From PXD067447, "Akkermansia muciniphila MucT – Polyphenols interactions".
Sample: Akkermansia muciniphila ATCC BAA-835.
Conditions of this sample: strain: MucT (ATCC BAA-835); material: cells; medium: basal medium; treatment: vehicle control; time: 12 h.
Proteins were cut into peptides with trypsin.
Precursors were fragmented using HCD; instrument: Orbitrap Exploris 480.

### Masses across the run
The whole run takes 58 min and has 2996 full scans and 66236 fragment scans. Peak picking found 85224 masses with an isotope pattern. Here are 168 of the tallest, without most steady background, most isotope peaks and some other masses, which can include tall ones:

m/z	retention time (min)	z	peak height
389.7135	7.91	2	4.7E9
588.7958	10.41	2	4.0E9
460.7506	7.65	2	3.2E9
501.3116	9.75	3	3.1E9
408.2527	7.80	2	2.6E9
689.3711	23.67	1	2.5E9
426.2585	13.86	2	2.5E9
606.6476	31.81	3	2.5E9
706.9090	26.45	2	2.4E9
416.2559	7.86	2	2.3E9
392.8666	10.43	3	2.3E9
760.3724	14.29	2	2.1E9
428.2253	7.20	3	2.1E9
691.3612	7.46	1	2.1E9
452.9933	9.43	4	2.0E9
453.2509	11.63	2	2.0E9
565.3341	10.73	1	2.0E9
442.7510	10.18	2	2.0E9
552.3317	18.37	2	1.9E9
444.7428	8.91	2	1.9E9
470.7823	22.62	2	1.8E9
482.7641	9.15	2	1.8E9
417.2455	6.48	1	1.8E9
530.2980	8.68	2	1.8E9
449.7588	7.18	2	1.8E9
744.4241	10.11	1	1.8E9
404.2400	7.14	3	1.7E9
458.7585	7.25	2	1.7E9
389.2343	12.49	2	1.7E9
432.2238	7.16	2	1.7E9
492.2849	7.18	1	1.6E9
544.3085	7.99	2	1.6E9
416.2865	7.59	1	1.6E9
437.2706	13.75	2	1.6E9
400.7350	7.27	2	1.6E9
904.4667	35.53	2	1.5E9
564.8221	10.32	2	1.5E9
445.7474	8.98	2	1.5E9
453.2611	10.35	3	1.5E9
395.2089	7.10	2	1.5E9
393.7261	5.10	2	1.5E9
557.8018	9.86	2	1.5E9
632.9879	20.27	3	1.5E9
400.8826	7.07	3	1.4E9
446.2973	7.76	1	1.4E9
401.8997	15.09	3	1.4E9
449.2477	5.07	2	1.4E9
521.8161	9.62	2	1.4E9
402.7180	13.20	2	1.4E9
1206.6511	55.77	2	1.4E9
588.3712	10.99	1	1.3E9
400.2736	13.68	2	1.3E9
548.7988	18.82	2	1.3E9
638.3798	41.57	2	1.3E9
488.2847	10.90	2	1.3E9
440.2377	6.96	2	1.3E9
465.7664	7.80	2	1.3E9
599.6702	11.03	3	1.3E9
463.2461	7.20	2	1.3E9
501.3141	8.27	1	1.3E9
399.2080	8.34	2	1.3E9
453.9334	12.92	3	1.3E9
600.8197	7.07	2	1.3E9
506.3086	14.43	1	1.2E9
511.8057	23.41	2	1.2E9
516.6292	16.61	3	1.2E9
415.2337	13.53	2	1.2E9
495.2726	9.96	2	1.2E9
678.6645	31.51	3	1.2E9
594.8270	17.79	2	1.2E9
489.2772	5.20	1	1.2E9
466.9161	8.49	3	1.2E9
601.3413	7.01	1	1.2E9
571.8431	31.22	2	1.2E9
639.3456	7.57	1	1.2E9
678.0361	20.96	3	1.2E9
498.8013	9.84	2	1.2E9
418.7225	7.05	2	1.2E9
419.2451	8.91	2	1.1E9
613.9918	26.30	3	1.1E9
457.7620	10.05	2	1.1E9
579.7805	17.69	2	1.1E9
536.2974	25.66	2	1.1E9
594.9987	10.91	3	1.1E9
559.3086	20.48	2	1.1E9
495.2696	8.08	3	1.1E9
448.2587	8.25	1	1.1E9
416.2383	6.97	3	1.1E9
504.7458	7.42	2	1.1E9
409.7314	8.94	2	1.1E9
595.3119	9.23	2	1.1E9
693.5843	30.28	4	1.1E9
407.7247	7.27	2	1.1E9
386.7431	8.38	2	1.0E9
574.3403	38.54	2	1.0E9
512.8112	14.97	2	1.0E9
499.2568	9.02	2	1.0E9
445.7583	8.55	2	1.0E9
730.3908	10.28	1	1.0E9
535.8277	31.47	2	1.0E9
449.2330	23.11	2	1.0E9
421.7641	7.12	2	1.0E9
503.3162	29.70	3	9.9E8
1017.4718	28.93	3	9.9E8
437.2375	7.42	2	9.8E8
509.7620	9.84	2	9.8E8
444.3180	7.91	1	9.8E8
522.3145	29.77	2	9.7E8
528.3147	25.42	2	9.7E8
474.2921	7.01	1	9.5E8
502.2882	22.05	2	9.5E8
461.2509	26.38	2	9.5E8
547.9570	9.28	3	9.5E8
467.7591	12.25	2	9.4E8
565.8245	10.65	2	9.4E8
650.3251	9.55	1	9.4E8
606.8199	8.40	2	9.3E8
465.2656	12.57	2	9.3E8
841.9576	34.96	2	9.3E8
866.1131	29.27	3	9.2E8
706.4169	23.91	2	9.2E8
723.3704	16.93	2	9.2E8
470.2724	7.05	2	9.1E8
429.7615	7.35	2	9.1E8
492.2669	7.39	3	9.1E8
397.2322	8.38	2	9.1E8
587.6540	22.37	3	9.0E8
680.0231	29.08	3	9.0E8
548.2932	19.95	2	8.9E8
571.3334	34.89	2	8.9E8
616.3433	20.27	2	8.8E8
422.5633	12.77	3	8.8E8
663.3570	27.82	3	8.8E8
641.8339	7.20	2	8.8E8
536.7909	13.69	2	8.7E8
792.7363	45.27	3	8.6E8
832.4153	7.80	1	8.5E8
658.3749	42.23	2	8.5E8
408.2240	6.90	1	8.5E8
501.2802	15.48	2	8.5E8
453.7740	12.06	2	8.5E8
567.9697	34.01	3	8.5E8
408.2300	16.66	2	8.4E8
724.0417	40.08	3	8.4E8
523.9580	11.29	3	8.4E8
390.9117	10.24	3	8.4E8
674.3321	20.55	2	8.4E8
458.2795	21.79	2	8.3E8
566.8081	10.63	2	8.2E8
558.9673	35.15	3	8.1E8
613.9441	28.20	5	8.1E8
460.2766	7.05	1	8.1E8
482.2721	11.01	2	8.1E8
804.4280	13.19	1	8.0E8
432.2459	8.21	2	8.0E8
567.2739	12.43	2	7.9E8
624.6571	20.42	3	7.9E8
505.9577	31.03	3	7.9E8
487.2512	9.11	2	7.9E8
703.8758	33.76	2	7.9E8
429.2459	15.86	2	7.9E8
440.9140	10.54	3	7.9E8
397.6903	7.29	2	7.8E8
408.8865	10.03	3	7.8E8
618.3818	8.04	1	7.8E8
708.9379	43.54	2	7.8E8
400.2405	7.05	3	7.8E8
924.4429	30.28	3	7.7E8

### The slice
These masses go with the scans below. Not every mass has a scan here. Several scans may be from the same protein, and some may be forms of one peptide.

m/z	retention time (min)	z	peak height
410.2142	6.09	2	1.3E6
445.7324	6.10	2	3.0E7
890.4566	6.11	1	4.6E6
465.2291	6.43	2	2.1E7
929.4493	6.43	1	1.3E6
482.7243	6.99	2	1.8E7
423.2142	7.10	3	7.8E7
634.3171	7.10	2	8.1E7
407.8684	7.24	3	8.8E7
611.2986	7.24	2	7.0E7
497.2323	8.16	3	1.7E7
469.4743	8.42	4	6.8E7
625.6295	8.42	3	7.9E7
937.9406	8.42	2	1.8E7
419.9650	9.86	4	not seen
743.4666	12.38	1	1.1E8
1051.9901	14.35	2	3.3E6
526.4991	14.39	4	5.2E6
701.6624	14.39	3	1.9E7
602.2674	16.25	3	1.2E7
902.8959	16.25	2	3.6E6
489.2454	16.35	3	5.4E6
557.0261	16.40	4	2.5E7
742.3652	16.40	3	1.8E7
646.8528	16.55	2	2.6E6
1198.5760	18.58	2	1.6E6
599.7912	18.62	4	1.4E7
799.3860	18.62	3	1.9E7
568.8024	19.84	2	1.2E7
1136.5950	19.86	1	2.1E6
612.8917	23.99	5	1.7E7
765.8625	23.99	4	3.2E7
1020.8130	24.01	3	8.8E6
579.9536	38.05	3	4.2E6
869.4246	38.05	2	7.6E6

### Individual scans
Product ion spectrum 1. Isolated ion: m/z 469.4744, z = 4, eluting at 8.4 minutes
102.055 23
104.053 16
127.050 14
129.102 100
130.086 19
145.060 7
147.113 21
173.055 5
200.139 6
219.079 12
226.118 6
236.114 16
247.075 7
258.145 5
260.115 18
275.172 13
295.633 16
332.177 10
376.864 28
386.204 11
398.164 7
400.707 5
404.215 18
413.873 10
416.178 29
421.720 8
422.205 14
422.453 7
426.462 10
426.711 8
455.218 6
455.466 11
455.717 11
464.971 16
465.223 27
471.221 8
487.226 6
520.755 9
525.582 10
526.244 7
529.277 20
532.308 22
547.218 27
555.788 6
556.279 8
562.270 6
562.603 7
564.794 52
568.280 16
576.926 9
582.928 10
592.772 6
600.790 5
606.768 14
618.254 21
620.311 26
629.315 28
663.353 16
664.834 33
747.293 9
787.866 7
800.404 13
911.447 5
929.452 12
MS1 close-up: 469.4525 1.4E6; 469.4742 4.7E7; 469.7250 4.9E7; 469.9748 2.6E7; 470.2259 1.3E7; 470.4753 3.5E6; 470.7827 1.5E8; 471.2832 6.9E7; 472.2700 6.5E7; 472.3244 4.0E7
Fragment matches: imm. E at 102.055; imm. M at 104.053; y1-H2O at 129.102; y1-NH3 at 130.086; a2 at 145.060; y1 at 147.113; b2 at 173.055; y2-H2O at 200.139; internal DM-CO at 219.079; internal DM at 247.075; y3-NH3 at 258.145; y3 at 275.172; y6^2+ at 332.177; y10^3+ at 376.864; y4-H2O at 386.204; b4-H2O at 398.164; y7^2+ at 400.707; y4 at 404.215; b4 at 416.178; y15^4+ at 426.462; y15^4+ 13C at 426.711; y16^4+ at 455.218; y16^4+ 13C at 455.466; y16^4+ 13C2 at 455.717; p-H2O^4+ at 464.971; y8^2+ at 465.223; y14^3+ at 525.582; internal KEHM at 526.244; y9^2+ at 529.277; y5 at 532.308; b5 at 547.218; y10-H2O^2+ at 555.788; y10-NH3^2+ at 556.279; y10^2+ at 564.794; y15^3+ at 568.280; b16^3+ at 576.926; b11^2+ at 606.768; b6 at 618.254; y11-H2O^2+ at 620.311; y11^2+ at 629.315; y6 at 663.353; y12^2+ at 664.834; b7 at 747.293; y14^2+ at 787.866; y7 at 800.404; y8-H2O at 911.447; y8 at 929.452
Match: GDKDMAEAKEHMKEGAK, probability 0.99
Source protein: Late embryogenesis abundant protein (Amuc_0882, B2UQI0)

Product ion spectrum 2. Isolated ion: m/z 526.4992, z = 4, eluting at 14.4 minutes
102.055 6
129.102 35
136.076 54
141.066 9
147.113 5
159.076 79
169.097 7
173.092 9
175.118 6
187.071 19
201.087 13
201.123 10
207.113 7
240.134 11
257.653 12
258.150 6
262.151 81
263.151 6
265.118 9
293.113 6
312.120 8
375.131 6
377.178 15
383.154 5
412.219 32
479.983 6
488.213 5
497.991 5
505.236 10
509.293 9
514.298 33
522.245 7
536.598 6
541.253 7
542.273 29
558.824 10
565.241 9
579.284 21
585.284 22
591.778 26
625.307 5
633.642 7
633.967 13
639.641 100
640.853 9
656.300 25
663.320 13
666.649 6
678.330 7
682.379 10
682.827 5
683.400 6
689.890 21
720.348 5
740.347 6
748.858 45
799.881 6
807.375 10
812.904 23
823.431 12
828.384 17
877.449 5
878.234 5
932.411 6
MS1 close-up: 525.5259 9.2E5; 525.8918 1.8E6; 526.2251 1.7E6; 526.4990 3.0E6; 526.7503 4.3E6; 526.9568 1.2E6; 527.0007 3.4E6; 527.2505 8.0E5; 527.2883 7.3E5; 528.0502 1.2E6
Fragment matches: imm. E at 102.055; imm. Y at 136.076; a2 at 159.076; internal TA at 173.092; y1 at 175.118; b2 at 187.071; y2 at 262.151; internal YE-CO at 265.118; internal YE at 293.113; y3 at 377.178; y16^4+ at 479.983; y4-NH3 at 488.213; y4 at 505.236; p-NH3^4+ at 522.245; y9^2+ at 541.253; y14^3+ at 542.273; y15^3+ at 585.284; y10^2+ at 591.778; b11^2+ at 625.307; y16^3+ at 639.641; y11^2+ at 656.300; y17^3+ at 663.320; b12^2+ at 682.827; y12^2+ at 720.348; y13-NH3^2+ at 740.347; y13^2+ at 748.858; b14^2+ at 799.881; y14^2+ at 812.904
Match: DAYEKGKETARDAYQDSR, probability 0.99
Source protein: Late embryogenesis abundant protein (Amuc_0882, B2UQI0)

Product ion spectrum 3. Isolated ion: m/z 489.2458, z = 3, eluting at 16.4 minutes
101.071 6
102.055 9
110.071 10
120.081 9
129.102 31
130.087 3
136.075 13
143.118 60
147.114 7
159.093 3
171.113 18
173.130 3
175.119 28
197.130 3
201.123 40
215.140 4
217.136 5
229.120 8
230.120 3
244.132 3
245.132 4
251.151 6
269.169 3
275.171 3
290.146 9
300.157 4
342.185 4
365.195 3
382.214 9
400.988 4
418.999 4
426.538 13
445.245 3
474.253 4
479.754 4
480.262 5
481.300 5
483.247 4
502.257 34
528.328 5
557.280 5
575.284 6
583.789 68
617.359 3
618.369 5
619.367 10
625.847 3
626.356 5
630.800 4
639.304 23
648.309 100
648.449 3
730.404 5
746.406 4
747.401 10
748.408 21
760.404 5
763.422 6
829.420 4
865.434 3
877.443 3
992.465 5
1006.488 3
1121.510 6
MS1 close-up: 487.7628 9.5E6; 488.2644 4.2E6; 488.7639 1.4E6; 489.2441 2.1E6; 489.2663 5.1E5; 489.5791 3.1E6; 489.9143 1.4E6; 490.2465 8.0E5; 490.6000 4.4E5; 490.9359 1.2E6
Fragment matches: imm. E at 102.055; imm. Y at 136.075; a2 at 143.118; imm. W at 159.093; b2 at 171.113; y1 at 175.119; y2 at 290.146; b3 at 300.157; y8^2+ at 502.257; y9^2+ at 583.789; y10-H2O^2+ at 639.304; y10^2+ at 648.309
Match: GLEYGGWRKEDR, probability 0.90
Source protein: Tetratricopeptide repeat protein (Amuc_1744, B2UMK6)

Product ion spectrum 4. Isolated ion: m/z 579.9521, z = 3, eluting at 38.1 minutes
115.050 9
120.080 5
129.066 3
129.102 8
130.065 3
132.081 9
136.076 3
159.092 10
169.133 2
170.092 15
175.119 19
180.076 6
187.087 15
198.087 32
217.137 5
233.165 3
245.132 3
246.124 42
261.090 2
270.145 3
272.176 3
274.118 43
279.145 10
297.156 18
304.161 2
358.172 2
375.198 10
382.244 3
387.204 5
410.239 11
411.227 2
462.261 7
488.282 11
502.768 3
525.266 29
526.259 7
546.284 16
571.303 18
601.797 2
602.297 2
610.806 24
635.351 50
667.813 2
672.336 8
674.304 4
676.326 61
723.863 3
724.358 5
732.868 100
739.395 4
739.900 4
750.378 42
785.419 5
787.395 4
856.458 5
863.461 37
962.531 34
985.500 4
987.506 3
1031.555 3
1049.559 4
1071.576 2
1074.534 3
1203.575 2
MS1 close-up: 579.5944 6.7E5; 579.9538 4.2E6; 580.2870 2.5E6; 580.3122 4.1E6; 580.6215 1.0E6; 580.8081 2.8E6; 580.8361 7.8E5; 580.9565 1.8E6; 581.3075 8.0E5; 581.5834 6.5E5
Fragment matches: imm. W at 159.092; y1 at 175.119; internal LM-CO at 217.137; internal LM at 245.132; a2 at 246.124; internal ME at 261.090; b2 at 274.118; b3 at 387.204; y3 at 462.261; y8^2+ at 502.768; y9^2+ at 546.284; y10-H2O^2+ at 601.797; y10-NH3^2+ at 602.297; y10^2+ at 610.806; y11-NH3^2+ at 667.813; y5-NH3 at 674.304; y11^2+ at 676.326; y12-H2O^2+ at 723.863; y12-NH3^2+ at 724.358; y12^2+ at 732.868; y6-NH3 at 787.395; y8-NH3 at 987.506; y9-NH3 at 1074.534; y10-NH3 at 1203.575
Match: SWLMESSLLNDMRR, probability 0.99
Source protein: Tetratricopeptide repeat protein (Amuc_1744, B2UMK6)

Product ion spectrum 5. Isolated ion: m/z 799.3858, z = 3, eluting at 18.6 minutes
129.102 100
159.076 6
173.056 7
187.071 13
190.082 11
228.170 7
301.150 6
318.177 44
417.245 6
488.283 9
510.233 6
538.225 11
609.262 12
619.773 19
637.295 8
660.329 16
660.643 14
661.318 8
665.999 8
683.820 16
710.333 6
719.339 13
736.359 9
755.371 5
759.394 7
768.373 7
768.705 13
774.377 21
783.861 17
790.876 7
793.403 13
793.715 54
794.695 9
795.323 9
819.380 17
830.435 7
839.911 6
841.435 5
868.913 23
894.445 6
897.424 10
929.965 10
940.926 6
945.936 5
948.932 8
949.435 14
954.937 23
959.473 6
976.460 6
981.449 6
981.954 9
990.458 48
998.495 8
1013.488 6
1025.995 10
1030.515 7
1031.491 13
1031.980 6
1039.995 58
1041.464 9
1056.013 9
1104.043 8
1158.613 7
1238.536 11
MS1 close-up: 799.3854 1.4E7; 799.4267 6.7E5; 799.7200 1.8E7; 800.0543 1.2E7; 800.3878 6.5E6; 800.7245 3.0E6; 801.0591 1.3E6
Fragment matches: a2 at 159.076; y2-NH3 at 173.056; b2 at 187.071; y2 at 190.082; internal VK at 228.170; y3-NH3 at 301.150; y3 at 318.177; y4 at 417.245; y5 at 488.283; a5 at 510.233; b5 at 538.225; b6 at 609.262; b12^2+ at 619.773; y7 at 660.329; b13^2+ at 683.820; b14-H2O^2+ at 710.333; b14^2+ at 719.339; y8 at 759.394; b15^2+ at 783.861; p-NH3^3+ at 793.715; b8 at 795.323; b16^2+ at 819.380; y9 at 830.435; b17^2+ at 868.913; y18^2+ at 894.445; b18^2+ at 897.424; y19^2+ at 929.965; b19-H2O^2+ at 945.936; b19^2+ at 954.937; y10 at 959.473; b20-H2O^2+ at 981.449; b20-H2O^2+ 13C at 981.954; b20^2+ at 990.458; y20^2+ at 998.495; y11-NH3 at 1013.488; y11 at 1030.515; b21^2+ at 1039.995; y21^2+ at 1056.013; b22^2+ at 1104.043; y12 at 1158.613; b12 at 1238.536
Match: DAVDHAADRTADKAEAVGDAVKNG, probability 0.99
Source protein: Late embryogenesis abundant protein (Amuc_0882, B2UQI0)

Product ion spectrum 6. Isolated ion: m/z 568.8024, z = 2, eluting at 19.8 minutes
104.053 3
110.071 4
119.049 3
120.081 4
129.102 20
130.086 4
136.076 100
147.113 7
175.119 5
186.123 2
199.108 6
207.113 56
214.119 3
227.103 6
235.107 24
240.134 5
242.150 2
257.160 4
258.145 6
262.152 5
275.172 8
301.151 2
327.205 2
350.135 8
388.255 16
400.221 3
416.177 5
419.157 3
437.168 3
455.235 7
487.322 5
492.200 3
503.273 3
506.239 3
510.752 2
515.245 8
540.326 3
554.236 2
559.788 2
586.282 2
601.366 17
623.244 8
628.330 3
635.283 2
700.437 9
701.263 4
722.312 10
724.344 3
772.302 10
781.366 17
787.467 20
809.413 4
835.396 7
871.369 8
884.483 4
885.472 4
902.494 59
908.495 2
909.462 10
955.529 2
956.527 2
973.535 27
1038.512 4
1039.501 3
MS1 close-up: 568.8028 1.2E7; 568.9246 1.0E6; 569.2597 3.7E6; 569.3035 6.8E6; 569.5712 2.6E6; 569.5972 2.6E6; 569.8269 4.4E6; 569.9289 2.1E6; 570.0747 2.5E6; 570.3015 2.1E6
Fragment matches: y1-H2O at 129.102; y1-NH3 at 130.086; imm. Y at 136.076; y1 at 147.113; internal VN-CO at 186.123; a2 at 207.113; internal VN at 214.119; b2 at 235.107; internal LQ at 242.150; y2-H2O at 257.160; y2-NH3 at 258.145; y2 at 275.172; internal SVN at 301.151; internal NVL at 327.205; b3 at 350.135; y3 at 388.255; internal SVNV at 400.221; internal DSVN at 416.177; b4-H2O at 419.157; b4 at 437.168; y4 at 487.322; y5 at 601.366; y6 at 700.437; y7 at 787.467; y8-H2O at 884.483; y8-NH3 at 885.472; y8 at 902.494; y9-H2O at 955.529; y9-H2O 13C at 956.527; y9 at 973.535
Match: YADSVNVLQK, probability 0.99
Source protein: Tetratricopeptide repeat protein (Amuc_1744, B2UMK6)
Likely interfering peptide: HGSMSGSGAVIVMDDSR, charge 3, m/z 569.26; its peaks: y1 at 175.119; y2 at 262.152; y5 at 623.244; b8 at 701.263; y6 at 722.312; b9 at 772.302; y7 at 835.396; b10 at 871.369

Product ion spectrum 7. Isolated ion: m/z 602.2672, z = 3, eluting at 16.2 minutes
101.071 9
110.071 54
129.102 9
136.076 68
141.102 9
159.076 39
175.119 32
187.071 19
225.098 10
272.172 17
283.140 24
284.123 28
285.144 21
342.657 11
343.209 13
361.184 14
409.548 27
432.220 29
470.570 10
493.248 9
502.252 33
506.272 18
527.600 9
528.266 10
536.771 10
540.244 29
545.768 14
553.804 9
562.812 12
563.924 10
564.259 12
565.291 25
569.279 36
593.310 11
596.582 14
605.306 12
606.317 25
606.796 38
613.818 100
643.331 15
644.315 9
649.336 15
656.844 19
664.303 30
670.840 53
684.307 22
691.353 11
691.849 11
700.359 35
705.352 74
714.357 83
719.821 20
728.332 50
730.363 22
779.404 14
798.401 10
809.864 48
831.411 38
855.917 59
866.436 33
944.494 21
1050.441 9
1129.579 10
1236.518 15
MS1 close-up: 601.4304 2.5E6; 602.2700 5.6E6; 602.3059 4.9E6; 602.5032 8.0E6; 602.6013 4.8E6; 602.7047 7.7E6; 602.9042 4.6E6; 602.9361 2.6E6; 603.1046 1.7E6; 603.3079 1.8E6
Fragment matches: imm. Q at 101.071; imm. H at 110.071; imm. Y at 136.076; a2 at 159.076; y1 at 175.119; b2 at 187.071; y5^2+ at 285.144; y6^2+ at 342.657; y3 at 361.184; y4 at 432.220; y14^3+ at 540.244; y15^3+ at 563.924; y15^3+ 13C at 564.259; y5 at 569.279; y11^2+ at 606.796; y12^2+ at 664.303; y6 at 684.307; y13-NH3^2+ at 719.821; y13^2+ at 728.332; y14^2+ at 809.864; b11 at 1236.518
Match: DAYQDSRDAVDHAADR, probability 0.99
Source protein: Late embryogenesis abundant protein (Amuc_0882, B2UQI0)

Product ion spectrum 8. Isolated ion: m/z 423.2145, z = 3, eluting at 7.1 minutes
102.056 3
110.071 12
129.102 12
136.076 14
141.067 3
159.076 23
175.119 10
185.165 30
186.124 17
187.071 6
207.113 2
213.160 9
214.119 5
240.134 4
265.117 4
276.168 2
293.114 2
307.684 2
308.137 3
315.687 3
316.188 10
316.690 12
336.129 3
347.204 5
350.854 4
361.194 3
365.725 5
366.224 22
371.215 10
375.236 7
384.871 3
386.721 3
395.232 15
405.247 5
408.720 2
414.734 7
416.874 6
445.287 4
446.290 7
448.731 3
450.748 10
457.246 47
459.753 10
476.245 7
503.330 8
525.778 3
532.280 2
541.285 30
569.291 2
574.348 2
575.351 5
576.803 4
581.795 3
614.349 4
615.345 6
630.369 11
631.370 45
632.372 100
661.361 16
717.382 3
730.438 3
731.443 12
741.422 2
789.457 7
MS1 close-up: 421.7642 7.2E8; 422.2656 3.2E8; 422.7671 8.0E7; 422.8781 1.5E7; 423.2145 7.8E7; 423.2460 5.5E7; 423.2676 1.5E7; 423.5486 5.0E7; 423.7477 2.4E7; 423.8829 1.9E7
Against scan 2, the neutral mass is about 835.35 Da lighter. Shared peaks include that scan's b2 and y1. Moved by the same mass, divided by the ion's charge: scan 2's y14^2+ to 395.232 (y7^2+ here), y16^3+ to 361.194 (y9^3+ here), y17^3+ to 384.871 (y10^3+ here).
Fragment matches: imm. E at 102.056; imm. Y at 136.076; a2 at 159.076; y1 at 175.119; b2 at 187.071; y3 at 347.204; y9^3+ at 361.194; y10^3+ at 384.871; y7-NH3^2+ at 386.721; y7^2+ at 395.232; y8-H2O^2+ at 450.748; y8^2+ at 459.753; y4 at 476.245; y9-H2O^2+ at 532.280; y9^2+ at 541.285; y10^2+ at 576.803; y6 at 661.361; y7 at 789.457
Match: DAYEKGKETAR, probability 0.99
Source protein: Late embryogenesis abundant protein (Amuc_0882, B2UQI0)

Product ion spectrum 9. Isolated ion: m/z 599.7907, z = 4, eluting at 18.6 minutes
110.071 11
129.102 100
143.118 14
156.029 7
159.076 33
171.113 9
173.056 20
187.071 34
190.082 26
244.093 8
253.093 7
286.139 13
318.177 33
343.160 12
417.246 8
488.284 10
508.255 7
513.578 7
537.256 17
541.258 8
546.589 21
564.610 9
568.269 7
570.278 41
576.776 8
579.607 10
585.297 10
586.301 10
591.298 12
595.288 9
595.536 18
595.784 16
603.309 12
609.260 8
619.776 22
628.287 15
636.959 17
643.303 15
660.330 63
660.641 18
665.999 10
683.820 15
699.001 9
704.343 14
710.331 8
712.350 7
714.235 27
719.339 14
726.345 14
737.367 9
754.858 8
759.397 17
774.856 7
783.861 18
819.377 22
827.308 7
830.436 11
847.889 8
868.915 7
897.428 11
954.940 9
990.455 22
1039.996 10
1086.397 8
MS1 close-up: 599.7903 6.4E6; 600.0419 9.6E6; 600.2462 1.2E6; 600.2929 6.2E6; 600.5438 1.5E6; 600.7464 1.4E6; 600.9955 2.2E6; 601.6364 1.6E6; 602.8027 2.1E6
Same neutral mass as scan 5, at another charge and at about the same time. The peaks in common include scan 5's b21^2+, y2, y3, y4, y5, y7, y8 and y9.
Fragment matches: imm. H at 110.071; internal AV-CO at 143.118; a2 at 159.076; internal AV at 171.113; y2-NH3 at 173.056; b2 at 187.071; y2 at 190.082; internal GDA at 244.093; internal DH at 253.093; b3 at 286.139; y3 at 318.177; internal AVGD at 343.160; y4 at 417.246; y5 at 488.284; b16^3+ at 546.589; b17^3+ at 579.607; y6-H2O at 585.297; p-H2O^4+ at 595.288; p-NH3^4+ at 595.536; p-NH3^4+ 13C at 595.784; y6 at 603.309; b6 at 609.260; b12^2+ at 619.776; b19^3+ at 636.959; y7-NH3 at 643.303; y7 at 660.330; b20^3+ at 660.641; y20^3+ at 665.999; b13^2+ at 683.820; y21^3+ at 704.343; b14-H2O^2+ at 710.331; b14^2+ at 719.339; y22^3+ at 737.367; y8 at 759.397; b15-H2O^2+ at 774.856; b15^2+ at 783.861; b16^2+ at 819.377; y9 at 830.436; b17^2+ at 868.915; b18^2+ at 897.428; b19^2+ at 954.940; b20^2+ at 990.455; b21^2+ at 1039.996
Match: DAVDHAADRTADKAEAVGDAVKNG, probability 0.99
Source protein: Late embryogenesis abundant protein (Amuc_0882, B2UQI0)

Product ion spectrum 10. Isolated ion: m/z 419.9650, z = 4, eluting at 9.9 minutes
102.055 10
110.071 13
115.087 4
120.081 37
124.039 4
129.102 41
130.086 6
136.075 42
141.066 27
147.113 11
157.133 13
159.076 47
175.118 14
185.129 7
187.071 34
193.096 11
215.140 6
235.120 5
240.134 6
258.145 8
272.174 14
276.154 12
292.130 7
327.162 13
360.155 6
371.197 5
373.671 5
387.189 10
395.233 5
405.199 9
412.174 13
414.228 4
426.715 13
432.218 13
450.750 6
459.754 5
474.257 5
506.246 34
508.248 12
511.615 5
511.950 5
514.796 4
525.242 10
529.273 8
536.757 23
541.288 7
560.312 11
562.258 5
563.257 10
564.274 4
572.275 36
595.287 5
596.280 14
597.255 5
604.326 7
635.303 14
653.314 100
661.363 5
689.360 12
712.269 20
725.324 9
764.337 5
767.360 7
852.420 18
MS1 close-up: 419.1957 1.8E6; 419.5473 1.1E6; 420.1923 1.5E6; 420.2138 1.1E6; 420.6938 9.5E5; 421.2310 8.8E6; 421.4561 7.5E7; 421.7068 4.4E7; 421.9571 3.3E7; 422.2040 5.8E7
Compared with scan 8, this peptide measures about 409.21 Da heavier. Shared peaks include that scan's y1, y6, y7^2+, y8^2+ and y9^2+. Moved by the same mass: that scan's b2 to 596.280 (b6 here).
Fragment matches: imm. E at 102.055; imm. Y at 136.075; y1 at 175.118; y7^2+ at 395.233; y8-H2O^2+ at 450.750; y8^2+ at 459.754; b5 at 525.242; y9^2+ at 541.288; b6 at 596.280; y6 at 661.363
Match: [Gln->pyro-Glu]-QAARDAYEKGKETAR, probability 0.90
Source protein: Late embryogenesis abundant protein (Amuc_0882, B2UQI0)

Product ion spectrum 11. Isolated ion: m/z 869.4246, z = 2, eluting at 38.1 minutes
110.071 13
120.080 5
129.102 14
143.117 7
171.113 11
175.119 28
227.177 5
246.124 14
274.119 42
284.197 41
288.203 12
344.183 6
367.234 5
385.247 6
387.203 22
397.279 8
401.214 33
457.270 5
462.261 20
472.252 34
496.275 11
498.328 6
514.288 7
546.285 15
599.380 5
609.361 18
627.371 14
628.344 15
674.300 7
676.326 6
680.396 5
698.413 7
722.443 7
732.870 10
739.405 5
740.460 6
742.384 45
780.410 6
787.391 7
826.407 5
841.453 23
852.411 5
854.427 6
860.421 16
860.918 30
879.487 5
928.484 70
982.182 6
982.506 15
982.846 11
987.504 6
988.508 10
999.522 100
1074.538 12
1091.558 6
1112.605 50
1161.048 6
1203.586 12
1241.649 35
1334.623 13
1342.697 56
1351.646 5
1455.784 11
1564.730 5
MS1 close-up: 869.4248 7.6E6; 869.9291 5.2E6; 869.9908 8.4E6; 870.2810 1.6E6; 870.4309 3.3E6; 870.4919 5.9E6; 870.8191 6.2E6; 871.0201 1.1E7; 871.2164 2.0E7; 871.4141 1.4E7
The same neutral mass as scan 4, at another charge and at about the same time. Shared peaks include scan 4's b2, b3, y1, y3, y9^2+, y11^2+ and y12^2+.
Fragment matches: y1 at 175.119; a2 at 246.124; b2 at 274.119; b3 at 387.203; y3 at 462.261; y9^2+ at 546.285; y5-NH3 at 674.300; y11^2+ at 676.326; y12^2+ at 732.870; y6-NH3 at 787.391; p-H2O^2+ at 860.421; p-NH3^2+ at 860.918; y8-NH3 at 987.504; y9-NH3 at 1074.538; y9 at 1091.558; y10-NH3 at 1203.586; y11-NH3 at 1334.623; y11 at 1351.646
Match: SWLMESSLLNDMRR, probability 0.90
Source protein: Tetratricopeptide repeat protein (Amuc_1744, B2UMK6)
Likely interfering peptide: GILLTEIASVNGVAPER, charge 2, m/z 869.99; its peaks: b2 at 171.113; b3 at 284.197; b4 at 397.279; y3 at 401.214; y4 at 472.252; b5 at 498.328; b6 at 627.371; y6 at 628.344; b7 at 740.460; y7 at 742.384; y8 at 841.453; y9 at 928.484; y10 at 999.522; y11 at 1112.605; y12 at 1241.649; y13 at 1342.697; y14 at 1455.784

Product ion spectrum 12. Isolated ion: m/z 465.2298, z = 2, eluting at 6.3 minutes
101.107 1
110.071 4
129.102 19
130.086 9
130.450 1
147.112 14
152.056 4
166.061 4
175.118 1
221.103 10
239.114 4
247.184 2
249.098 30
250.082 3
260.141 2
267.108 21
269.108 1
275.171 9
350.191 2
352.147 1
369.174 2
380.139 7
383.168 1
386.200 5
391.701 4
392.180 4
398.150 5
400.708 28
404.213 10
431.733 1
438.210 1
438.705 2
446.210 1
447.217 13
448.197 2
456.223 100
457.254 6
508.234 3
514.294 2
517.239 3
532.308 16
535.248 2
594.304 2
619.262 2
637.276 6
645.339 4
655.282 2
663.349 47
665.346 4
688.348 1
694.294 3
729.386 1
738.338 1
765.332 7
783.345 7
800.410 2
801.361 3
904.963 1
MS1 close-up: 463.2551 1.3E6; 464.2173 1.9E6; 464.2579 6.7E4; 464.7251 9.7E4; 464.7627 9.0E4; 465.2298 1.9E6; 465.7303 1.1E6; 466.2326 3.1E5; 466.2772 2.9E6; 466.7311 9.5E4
Against scan 1, the neutral mass is about 945.42 Da lighter. Shared peaks include scan 1's y1, y3, y4, y5, y6, y7 and y7^2+.
Fragment matches: imm. K at 101.107; imm. H at 110.071; y1-H2O at 129.102; y1-NH3 at 130.086; y1 at 147.112; a2 at 239.114; b2-H2O at 249.098; internal MK at 260.141; b2 at 267.108; internal HM at 269.108; y3 at 275.171; b3-H2O at 380.139; b7-H2O^2+ at 383.168; y4-H2O at 386.200; y7-H2O^2+ at 391.701; b7^2+ at 392.180; b3 at 398.150; y7^2+ at 400.708; y4 at 404.213; internal MKEG at 446.210; p-H2O^2+ at 456.223; b4-H2O at 508.234; y5-H2O at 514.294; y5 at 532.308; b5-H2O at 637.276; y6-H2O at 645.339; b5 at 655.282; y6 at 663.349; b6-H2O at 694.294; b7-H2O at 765.332; b7 at 783.345; y7 at 800.410
Match: EHMKEGAK, probability 0.99
Source protein: Late embryogenesis abundant protein (Amuc_0882, B2UQI0)

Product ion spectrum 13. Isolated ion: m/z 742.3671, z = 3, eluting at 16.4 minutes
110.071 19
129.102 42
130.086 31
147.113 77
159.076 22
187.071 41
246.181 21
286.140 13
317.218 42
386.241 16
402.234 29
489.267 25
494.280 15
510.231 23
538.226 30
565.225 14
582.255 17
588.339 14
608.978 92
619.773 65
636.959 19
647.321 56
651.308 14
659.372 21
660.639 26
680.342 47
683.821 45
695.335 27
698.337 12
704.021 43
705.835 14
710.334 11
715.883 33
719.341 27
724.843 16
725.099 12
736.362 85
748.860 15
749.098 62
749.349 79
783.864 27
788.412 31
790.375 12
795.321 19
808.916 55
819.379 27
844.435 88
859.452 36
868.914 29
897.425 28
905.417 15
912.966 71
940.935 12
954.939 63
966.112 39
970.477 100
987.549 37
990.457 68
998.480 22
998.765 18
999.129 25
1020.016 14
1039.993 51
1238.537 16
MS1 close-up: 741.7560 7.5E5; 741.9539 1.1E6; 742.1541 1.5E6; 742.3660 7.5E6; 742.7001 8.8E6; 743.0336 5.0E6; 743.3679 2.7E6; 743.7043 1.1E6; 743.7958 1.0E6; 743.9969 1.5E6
Relative to scan 9, the neutral mass is about 171.05 Da lighter. Shared peaks include scan 9's b14^2+, b15^2+, b16^2+, b17^2+, b18^2+, b19^2+, b20^2+ and b21^2+. Moved by the same mass, divided by the ion's charge: that scan's y7 to 489.267 (y5 here), y8 to 588.339 (y6 here), y9 to 659.372 (y7 here), y21^3+ to 647.321 (y19^3+ here), y22^3+ to 680.342 (y20^3+ here).
Fragment matches: imm. H at 110.071; y1-H2O at 129.102; y1-NH3 at 130.086; y1 at 147.113; a2 at 159.076; b2 at 187.071; y2 at 246.181; b3 at 286.140; y3 at 317.218; y5 at 489.267; y10^2+ at 494.280; a5 at 510.231; b5 at 538.226; y6 at 588.339; b12^2+ at 619.773; y19^3+ at 647.321; y7 at 659.372; y20^3+ at 680.342; b13^2+ at 683.821; y21^3+ at 704.021; b14-H2O^2+ at 710.334; y14^2+ at 715.883; b14^2+ at 719.341; p-H2O^3+ at 736.362; b15^2+ at 783.864; y8 at 788.412; b8 at 795.321; y16^2+ at 808.916; b16^2+ at 819.379; y17^2+ at 844.435; y9 at 859.452; b17^2+ at 868.914; b18^2+ at 897.425; y18^2+ at 912.966; b19^2+ at 954.939; y19^2+ at 970.477; y10 at 987.549; b20^2+ at 990.457; y20^2+ at 1020.016; b21^2+ at 1039.993; b12 at 1238.537
Match: DAVDHAADRTADKAEAVGDAVK, probability 0.99
Source protein: Late embryogenesis abundant protein (Amuc_0882, B2UQI0)

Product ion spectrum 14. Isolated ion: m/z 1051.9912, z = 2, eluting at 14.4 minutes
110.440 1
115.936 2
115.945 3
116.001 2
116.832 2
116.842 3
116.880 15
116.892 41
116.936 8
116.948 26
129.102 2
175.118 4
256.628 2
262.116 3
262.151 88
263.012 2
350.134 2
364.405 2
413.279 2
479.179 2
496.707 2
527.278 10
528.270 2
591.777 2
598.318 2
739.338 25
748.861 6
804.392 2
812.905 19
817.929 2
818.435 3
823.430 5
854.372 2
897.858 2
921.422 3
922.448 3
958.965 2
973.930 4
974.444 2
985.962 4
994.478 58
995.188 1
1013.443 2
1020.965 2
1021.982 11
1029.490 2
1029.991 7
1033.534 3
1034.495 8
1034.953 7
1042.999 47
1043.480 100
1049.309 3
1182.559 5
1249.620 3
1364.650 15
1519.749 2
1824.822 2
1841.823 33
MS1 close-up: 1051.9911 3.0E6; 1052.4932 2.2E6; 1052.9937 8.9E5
The same neutral mass as scan 2, at another charge and at about the same time. Shared peaks include scan 2's y1, y2, y10^2+, y13^2+ and y14^2+.
Fragment matches: y1 at 175.118; y2 at 262.151; b3 at 350.134; b4 at 479.179; y10^2+ at 591.777; y6 at 739.338; y13^2+ at 748.861; y14-NH3^2+ at 804.392; y14^2+ at 812.905; y7 at 854.372; b8 at 921.422; y16^2+ at 958.965; y17-NH3^2+ at 985.962; y17^2+ at 994.478; p-H2O^2+ at 1042.999; p-NH3^2+ at 1043.480; y10 at 1182.559; b11 at 1249.620; b12 at 1364.650; b16-NH3 at 1824.822; b16 at 1841.823
Match: DAYEKGKETARDAYQDSR, probability 0.99
Source protein: Late embryogenesis abundant protein (Amuc_0882, B2UQI0)

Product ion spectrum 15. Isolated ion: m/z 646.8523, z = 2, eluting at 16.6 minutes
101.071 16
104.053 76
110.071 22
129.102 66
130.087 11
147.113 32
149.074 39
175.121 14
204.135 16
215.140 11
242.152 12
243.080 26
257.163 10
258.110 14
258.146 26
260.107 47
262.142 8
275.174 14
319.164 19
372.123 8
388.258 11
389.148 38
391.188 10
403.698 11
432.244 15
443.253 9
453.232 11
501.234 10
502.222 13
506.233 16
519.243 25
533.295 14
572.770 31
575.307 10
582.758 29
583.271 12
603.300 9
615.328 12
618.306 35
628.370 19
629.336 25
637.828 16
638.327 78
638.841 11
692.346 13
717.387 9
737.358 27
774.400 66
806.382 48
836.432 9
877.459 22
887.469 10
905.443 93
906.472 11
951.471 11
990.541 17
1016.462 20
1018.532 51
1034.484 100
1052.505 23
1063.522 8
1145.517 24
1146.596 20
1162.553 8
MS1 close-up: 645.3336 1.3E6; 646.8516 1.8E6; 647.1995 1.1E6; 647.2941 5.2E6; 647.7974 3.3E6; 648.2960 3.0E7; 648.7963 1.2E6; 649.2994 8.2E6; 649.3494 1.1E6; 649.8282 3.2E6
Relative to scan 6, the neutral mass is about 156.10 Da heavier. Recurring here: that scan's y1, y2 and y3. Moved by the same mass: that scan's b3 to 506.233 (b4 here).
Fragment matches: imm. Q at 101.071; y1-H2O at 129.102; y1-NH3 at 130.087; y1 at 147.113; y2-H2O at 257.163; y2-NH3 at 258.146; y2 at 275.174; y3 at 388.258; b7^2+ at 403.698; b8^2+ at 453.232; b4 at 506.233; p-NH3^2+ at 638.327; b6 at 692.346; b7 at 806.382; a8 at 877.459; b8 at 905.443; a9 at 990.541; b9 at 1018.532; b10 at 1146.596
Match: RYADSVNVLQK, probability 0.99
Source protein: Tetratricopeptide repeat protein (Amuc_1744, B2UMK6)
Likely interfering peptide: MQEMGVVQEDK, charge 2, m/z 647.30; its peaks: b2 at 260.107; y2 at 262.142; b3 at 389.148; y4 at 519.243; y7 at 774.400; y9 at 1034.484; y10 at 1162.553

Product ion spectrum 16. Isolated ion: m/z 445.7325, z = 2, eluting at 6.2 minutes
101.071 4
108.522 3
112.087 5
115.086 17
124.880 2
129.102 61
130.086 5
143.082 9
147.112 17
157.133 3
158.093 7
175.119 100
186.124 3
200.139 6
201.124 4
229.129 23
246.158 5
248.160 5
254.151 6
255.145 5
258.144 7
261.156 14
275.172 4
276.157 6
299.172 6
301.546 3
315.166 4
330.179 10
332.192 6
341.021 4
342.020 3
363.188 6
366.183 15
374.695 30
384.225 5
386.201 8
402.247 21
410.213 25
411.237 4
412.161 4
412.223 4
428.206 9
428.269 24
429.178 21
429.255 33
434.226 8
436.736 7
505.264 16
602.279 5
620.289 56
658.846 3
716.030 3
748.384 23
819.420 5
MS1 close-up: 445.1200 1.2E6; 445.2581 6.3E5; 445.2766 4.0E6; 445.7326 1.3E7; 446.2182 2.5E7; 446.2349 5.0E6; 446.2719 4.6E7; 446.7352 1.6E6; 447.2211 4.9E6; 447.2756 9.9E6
Fragment matches: a2 at 115.086; y1-H2O at 129.102; y1-NH3 at 130.086; b2 at 143.082; y1 at 147.112; b3-NH3 at 254.151; y2-H2O at 258.144; y2 at 276.157; internal AKD at 315.166; y3 at 363.188; y7-NH3^2+ at 366.183; y7^2+ at 374.695; b4 at 386.201; y8^2+ at 410.213; y4 at 434.226; p-H2O^2+ at 436.736; y5 at 505.264; y6-H2O at 602.279; y6 at 620.289; y7 at 748.384; y8 at 819.420
Match: AAKDAASEK, probability 0.99
Source protein: Late embryogenesis abundant protein (Amuc_0882, B2UQI0)

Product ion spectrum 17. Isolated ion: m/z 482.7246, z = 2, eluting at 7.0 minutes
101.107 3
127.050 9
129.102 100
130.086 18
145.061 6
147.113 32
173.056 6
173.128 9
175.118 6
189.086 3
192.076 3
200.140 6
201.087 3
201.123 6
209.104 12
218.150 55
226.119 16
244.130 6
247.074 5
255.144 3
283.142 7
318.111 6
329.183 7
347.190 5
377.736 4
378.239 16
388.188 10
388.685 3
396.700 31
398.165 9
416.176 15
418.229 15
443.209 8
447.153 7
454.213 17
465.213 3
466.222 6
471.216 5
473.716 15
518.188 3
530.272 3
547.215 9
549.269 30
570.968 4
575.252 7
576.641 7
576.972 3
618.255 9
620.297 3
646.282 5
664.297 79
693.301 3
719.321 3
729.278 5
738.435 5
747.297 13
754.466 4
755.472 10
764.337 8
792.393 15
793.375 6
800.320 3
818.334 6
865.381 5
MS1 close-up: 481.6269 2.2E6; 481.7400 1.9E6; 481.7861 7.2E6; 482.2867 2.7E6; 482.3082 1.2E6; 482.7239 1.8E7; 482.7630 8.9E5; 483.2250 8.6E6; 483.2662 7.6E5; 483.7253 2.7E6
Compared with scan 1, this peptide measures about 910.43 Da lighter. The peaks in common include that scan's b2, b4, b5, b6, b7 and y1.
Fragment matches: imm. K at 101.107; y1-H2O at 129.102; y1-NH3 at 130.086; a2 at 145.061; y1 at 147.113; b2 at 173.056; y2-H2O at 200.140; internal AE at 201.087; y2-NH3 at 201.123; y2 at 218.150; internal DK at 244.130; internal DM at 247.074; b3-H2O at 283.142; internal DMA at 318.111; y3-H2O at 329.183; y3 at 347.190; y7-NH3^2+ at 388.188; y7^2+ at 396.700; b4-H2O at 398.165; b4 at 416.176; y4 at 418.229; internal DMAE at 447.153; y8^2+ at 454.213; p-H2O^2+ at 473.716; b5 at 547.215; y5 at 549.269; b6 at 618.255; y6-H2O at 646.282; y6 at 664.297; b7 at 747.297; y7 at 792.393; b8-H2O at 800.320; b8 at 818.334
Match: GDKDMAEAK, probability 0.99
Source protein: Late embryogenesis abundant protein (Amuc_0882, B2UQI0)

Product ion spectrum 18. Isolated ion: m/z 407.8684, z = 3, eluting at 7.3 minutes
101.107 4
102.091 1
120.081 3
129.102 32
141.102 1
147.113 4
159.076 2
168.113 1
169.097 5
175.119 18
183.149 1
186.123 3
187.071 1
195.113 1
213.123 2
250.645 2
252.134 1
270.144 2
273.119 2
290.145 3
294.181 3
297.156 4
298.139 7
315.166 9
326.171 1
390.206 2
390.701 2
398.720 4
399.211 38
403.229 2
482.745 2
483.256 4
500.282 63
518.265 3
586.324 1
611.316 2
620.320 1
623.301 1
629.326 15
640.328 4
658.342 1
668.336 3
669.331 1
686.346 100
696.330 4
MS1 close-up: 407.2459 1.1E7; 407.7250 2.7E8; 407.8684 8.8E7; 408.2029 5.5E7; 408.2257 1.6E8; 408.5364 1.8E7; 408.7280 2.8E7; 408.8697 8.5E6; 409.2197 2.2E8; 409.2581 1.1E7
Fragment matches: imm. K at 101.107; a2 at 159.076; y1 at 175.119; b2 at 187.071; y8^2+ at 482.745; y9^2+ at 518.265; y5 at 620.320
Match: DAASEKMKEGR, probability 0.90
Source protein: Late embryogenesis abundant protein (Amuc_0882, B2UQI0)
Likely interfering peptide: KGEPIDR, charge 2, m/z 407.72; its peaks: b2 at 186.123; y2 at 290.145; b3 at 315.166; y3 at 403.229; y4 at 500.282; y5 at 629.326; b6 at 640.328; y6 at 686.346

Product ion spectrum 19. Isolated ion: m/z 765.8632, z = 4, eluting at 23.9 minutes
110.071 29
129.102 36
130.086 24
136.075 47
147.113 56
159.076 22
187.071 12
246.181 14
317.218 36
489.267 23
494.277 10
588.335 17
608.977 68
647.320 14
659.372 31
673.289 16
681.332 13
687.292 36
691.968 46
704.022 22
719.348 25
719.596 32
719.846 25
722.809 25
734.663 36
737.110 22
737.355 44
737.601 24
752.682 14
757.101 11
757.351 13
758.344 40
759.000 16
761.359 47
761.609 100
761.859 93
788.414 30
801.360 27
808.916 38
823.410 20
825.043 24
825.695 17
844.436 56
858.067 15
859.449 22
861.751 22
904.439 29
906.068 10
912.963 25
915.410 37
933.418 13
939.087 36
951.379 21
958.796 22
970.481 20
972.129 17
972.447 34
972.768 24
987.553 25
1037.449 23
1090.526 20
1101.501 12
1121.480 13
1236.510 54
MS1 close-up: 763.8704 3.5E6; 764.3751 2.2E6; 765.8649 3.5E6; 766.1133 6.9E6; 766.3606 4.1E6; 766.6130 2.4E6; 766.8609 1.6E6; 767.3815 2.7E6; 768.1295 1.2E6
Against scan 13, the neutral mass is about 835.34 Da heavier. Recurring here: that scan's y10, y10^2+, y16^2+, y17^2+, y18^2+, y19^2+, y19^3+ and y21^3+. Shifted by that mass, divided by the ion's charge: that scan's b3 to 1121.480 (b10 here), b12^2+ to 1037.449 (b19^2+ here), b13^2+ to 1101.501 (b20^2+ here), y20^3+ to 958.796 (y27^3+ here).
Fragment matches: imm. H at 110.071; y1-H2O at 129.102; y1-NH3 at 130.086; imm. Y at 136.075; y1 at 147.113; a2 at 159.076; b2 at 187.071; y2 at 246.181; y3 at 317.218; y5 at 489.267; y10^2+ at 494.277; y6 at 588.335; y18^3+ at 608.977; y19^3+ at 647.320; y7 at 659.372; b12^2+ at 687.292; b19^3+ at 691.968; y21^3+ at 704.022; y27^4+ at 719.348; y27^4+ 13C at 719.596; y27^4+ 13C2 at 719.846; b13^2+ at 722.809; b20^3+ at 734.663; y28^4+ at 737.110; y28^4+ 13C at 737.355; y28^4+ 13C2 at 737.601; b21^3+ at 758.344; p-H2O^4+ at 761.359; p-NH3^4+ at 761.609; p-NH3^4+ 13C at 761.859; y8 at 788.414; b22^3+ at 801.360; y16^2+ at 808.916; y24^3+ at 823.410; b23^3+ at 825.043; y17^2+ at 844.436; b24^3+ at 858.067; y9 at 859.449; y25^3+ at 861.751; y26^3+ at 904.439; y18^2+ at 912.963; b26^3+ at 915.410; b27^3+ at 939.087; b8 at 951.379; y27^3+ at 958.796; y19^2+ at 970.481; y10 at 987.553; b19^2+ at 1037.449; b20^2+ at 1101.501; b10 at 1121.480; b11 at 1236.510
Match: DAYQDSRDAVDHAADRTADKAEAVGDAVK, probability 0.99
Source protein: Late embryogenesis abundant protein (Amuc_0882, B2UQI0)

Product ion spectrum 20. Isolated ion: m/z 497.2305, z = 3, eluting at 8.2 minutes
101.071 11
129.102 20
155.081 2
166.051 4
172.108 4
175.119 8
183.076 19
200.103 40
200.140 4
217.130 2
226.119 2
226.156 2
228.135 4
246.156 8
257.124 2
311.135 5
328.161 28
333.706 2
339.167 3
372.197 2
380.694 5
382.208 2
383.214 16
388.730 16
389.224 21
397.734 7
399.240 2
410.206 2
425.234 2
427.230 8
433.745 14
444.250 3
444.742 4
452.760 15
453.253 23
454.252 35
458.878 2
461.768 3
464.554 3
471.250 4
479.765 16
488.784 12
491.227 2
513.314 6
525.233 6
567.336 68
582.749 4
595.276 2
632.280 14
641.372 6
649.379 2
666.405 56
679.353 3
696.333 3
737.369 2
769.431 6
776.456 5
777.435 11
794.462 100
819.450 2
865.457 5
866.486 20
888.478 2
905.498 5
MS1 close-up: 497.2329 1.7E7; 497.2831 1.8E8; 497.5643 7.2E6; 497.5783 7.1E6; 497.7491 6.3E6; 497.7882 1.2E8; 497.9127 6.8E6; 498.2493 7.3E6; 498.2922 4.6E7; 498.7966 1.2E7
Fragment matches: y1-H2O at 129.102; y5-NH3^2+ at 328.161; y6^2+ at 372.197; p-H2O^3+ at 491.227; y10^2+ at 595.276
Match: GDKDMAEAKEHMK, probability 0.60
Source protein: Late embryogenesis abundant protein (Amuc_0882, B2UQI0), if the peptide is right
Likely interfering peptide: AQQVLAHAR, charge 2, m/z 497.28; its peaks: y1 at 175.119; b2 at 200.103; y2 at 246.156; y3 at 383.214; b4 at 427.230; y4 at 454.252; y5 at 567.336; y6 at 666.405; y7 at 794.462; b8 at 819.450

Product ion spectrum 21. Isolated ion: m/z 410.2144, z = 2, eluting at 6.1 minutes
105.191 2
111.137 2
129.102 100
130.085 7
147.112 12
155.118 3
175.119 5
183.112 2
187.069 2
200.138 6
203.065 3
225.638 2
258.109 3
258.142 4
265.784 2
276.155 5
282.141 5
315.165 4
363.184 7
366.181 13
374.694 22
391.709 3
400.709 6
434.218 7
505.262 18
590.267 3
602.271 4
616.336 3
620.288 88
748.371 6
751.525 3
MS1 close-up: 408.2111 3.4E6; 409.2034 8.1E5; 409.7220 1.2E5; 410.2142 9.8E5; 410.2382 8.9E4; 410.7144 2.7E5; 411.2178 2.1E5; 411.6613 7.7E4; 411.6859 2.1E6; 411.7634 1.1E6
Relative to scan 16, the neutral mass is about 71.04 Da lighter. The two peak together, so the shorter may have broken off the longer in the ion source. Shared peaks include that scan's y1, y2, y3, y4, y5, y6, y7 and y7^2+. Moved by the same mass: that scan's b4 to 315.165 (b3 here).
Fragment matches: y1-H2O at 129.102; y1-NH3 at 130.085; y1 at 147.112; b2-NH3 at 183.112; internal DA at 187.069; b2 at 200.138; internal DAA at 258.109; y2-H2O at 258.142; y2 at 276.155; b3 at 315.165; y3 at 363.184; y7-NH3^2+ at 366.181; y7^2+ at 374.694; y4 at 434.218; y5 at 505.262; y6-H2O at 602.271; y6 at 620.288; y7 at 748.371
Match: AKDAASEK, probability 0.99
Source protein: Late embryogenesis abundant protein (Amuc_0882, B2UQI0)

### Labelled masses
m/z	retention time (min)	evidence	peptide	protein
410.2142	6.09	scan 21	AKDAASEK	Late embryogenesis abundant protein (B2UQI0)
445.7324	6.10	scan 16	AAKDAASEK	Late embryogenesis abundant protein (B2UQI0)
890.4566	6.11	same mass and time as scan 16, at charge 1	AAKDAASEK	Late embryogenesis abundant protein (B2UQI0)
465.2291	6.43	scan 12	EHMKEGAK	Late embryogenesis abundant protein (B2UQI0)
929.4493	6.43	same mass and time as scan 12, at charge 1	EHMKEGAK	Late embryogenesis abundant protein (B2UQI0)
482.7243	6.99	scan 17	GDKDMAEAK	Late embryogenesis abundant protein (B2UQI0)
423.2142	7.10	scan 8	DAYEKGKETAR	Late embryogenesis abundant protein (B2UQI0)
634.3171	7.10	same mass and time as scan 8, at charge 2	DAYEKGKETAR	Late embryogenesis abundant protein (B2UQI0)
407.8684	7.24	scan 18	DAASEKMKEGR	Late embryogenesis abundant protein (B2UQI0)
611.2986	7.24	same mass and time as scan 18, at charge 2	DAASEKMKEGR	Late embryogenesis abundant protein (B2UQI0)
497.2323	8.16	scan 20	GDKDMAEAKEHMK (uncertain)	Late embryogenesis abundant protein (B2UQI0), if the peptide is right
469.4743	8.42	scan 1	GDKDMAEAKEHMKEGAK	Late embryogenesis abundant protein (B2UQI0)
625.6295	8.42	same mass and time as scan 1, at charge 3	GDKDMAEAKEHMKEGAK	Late embryogenesis abundant protein (B2UQI0)
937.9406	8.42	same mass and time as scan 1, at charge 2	GDKDMAEAKEHMKEGAK	Late embryogenesis abundant protein (B2UQI0)
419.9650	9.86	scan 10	[Gln->pyro-Glu]-QAARDAYEKGKETAR	Late embryogenesis abundant protein (B2UQI0)
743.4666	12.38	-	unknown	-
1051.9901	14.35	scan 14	DAYEKGKETARDAYQDSR	Late embryogenesis abundant protein (B2UQI0)
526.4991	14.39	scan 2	DAYEKGKETARDAYQDSR	Late embryogenesis abundant protein (B2UQI0)
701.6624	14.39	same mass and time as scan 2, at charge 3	DAYEKGKETARDAYQDSR	Late embryogenesis abundant protein (B2UQI0)
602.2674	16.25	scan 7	DAYQDSRDAVDHAADR	Late embryogenesis abundant protein (B2UQI0)
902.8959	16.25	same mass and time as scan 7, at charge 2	DAYQDSRDAVDHAADR	Late embryogenesis abundant protein (B2UQI0)
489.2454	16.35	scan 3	GLEYGGWRKEDR	Tetratricopeptide repeat protein (B2UMK6)
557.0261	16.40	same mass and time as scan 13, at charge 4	DAVDHAADRTADKAEAVGDAVK	Late embryogenesis abundant protein (B2UQI0)
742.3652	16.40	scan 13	DAVDHAADRTADKAEAVGDAVK	Late embryogenesis abundant protein (B2UQI0)
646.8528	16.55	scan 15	RYADSVNVLQK	Tetratricopeptide repeat protein (B2UMK6)
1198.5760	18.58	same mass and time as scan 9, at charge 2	DAVDHAADRTADKAEAVGDAVKNG	Late embryogenesis abundant protein (B2UQI0)
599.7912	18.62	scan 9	DAVDHAADRTADKAEAVGDAVKNG	Late embryogenesis abundant protein (B2UQI0)
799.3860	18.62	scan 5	DAVDHAADRTADKAEAVGDAVKNG	Late embryogenesis abundant protein (B2UQI0)
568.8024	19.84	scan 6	YADSVNVLQK	Tetratricopeptide repeat protein (B2UMK6)
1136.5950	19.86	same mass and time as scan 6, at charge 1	YADSVNVLQK	Tetratricopeptide repeat protein (B2UMK6)
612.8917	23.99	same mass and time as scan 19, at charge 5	DAYQDSRDAVDHAADRTADKAEAVGDAVK	Late embryogenesis abundant protein (B2UQI0)
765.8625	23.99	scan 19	DAYQDSRDAVDHAADRTADKAEAVGDAVK	Late embryogenesis abundant protein (B2UQI0)
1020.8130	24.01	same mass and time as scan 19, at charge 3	DAYQDSRDAVDHAADRTADKAEAVGDAVK	Late embryogenesis abundant protein (B2UQI0)
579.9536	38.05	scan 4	SWLMESSLLNDMRR	Tetratricopeptide repeat protein (B2UMK6)
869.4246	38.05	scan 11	SWLMESSLLNDMRR	Tetratricopeptide repeat protein (B2UMK6)

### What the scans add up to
- Scans 1, 2, 5, 7, 8, 9, 10, 12, 13, 14, 16, 17, 18, 19 and 21: 13 peptides of Late embryogenesis abundant protein (Amuc_0882, B2UQI0). These scans cover residues 33-109 of its 109 residues. Scan 20 may belong here too.
- Scans 3, 4, 6, 11 and 15: 4 peptides of Tetratricopeptide repeat protein (Amuc_1744, B2UMK6). These scans cover residues 116-151 of its 198 residues.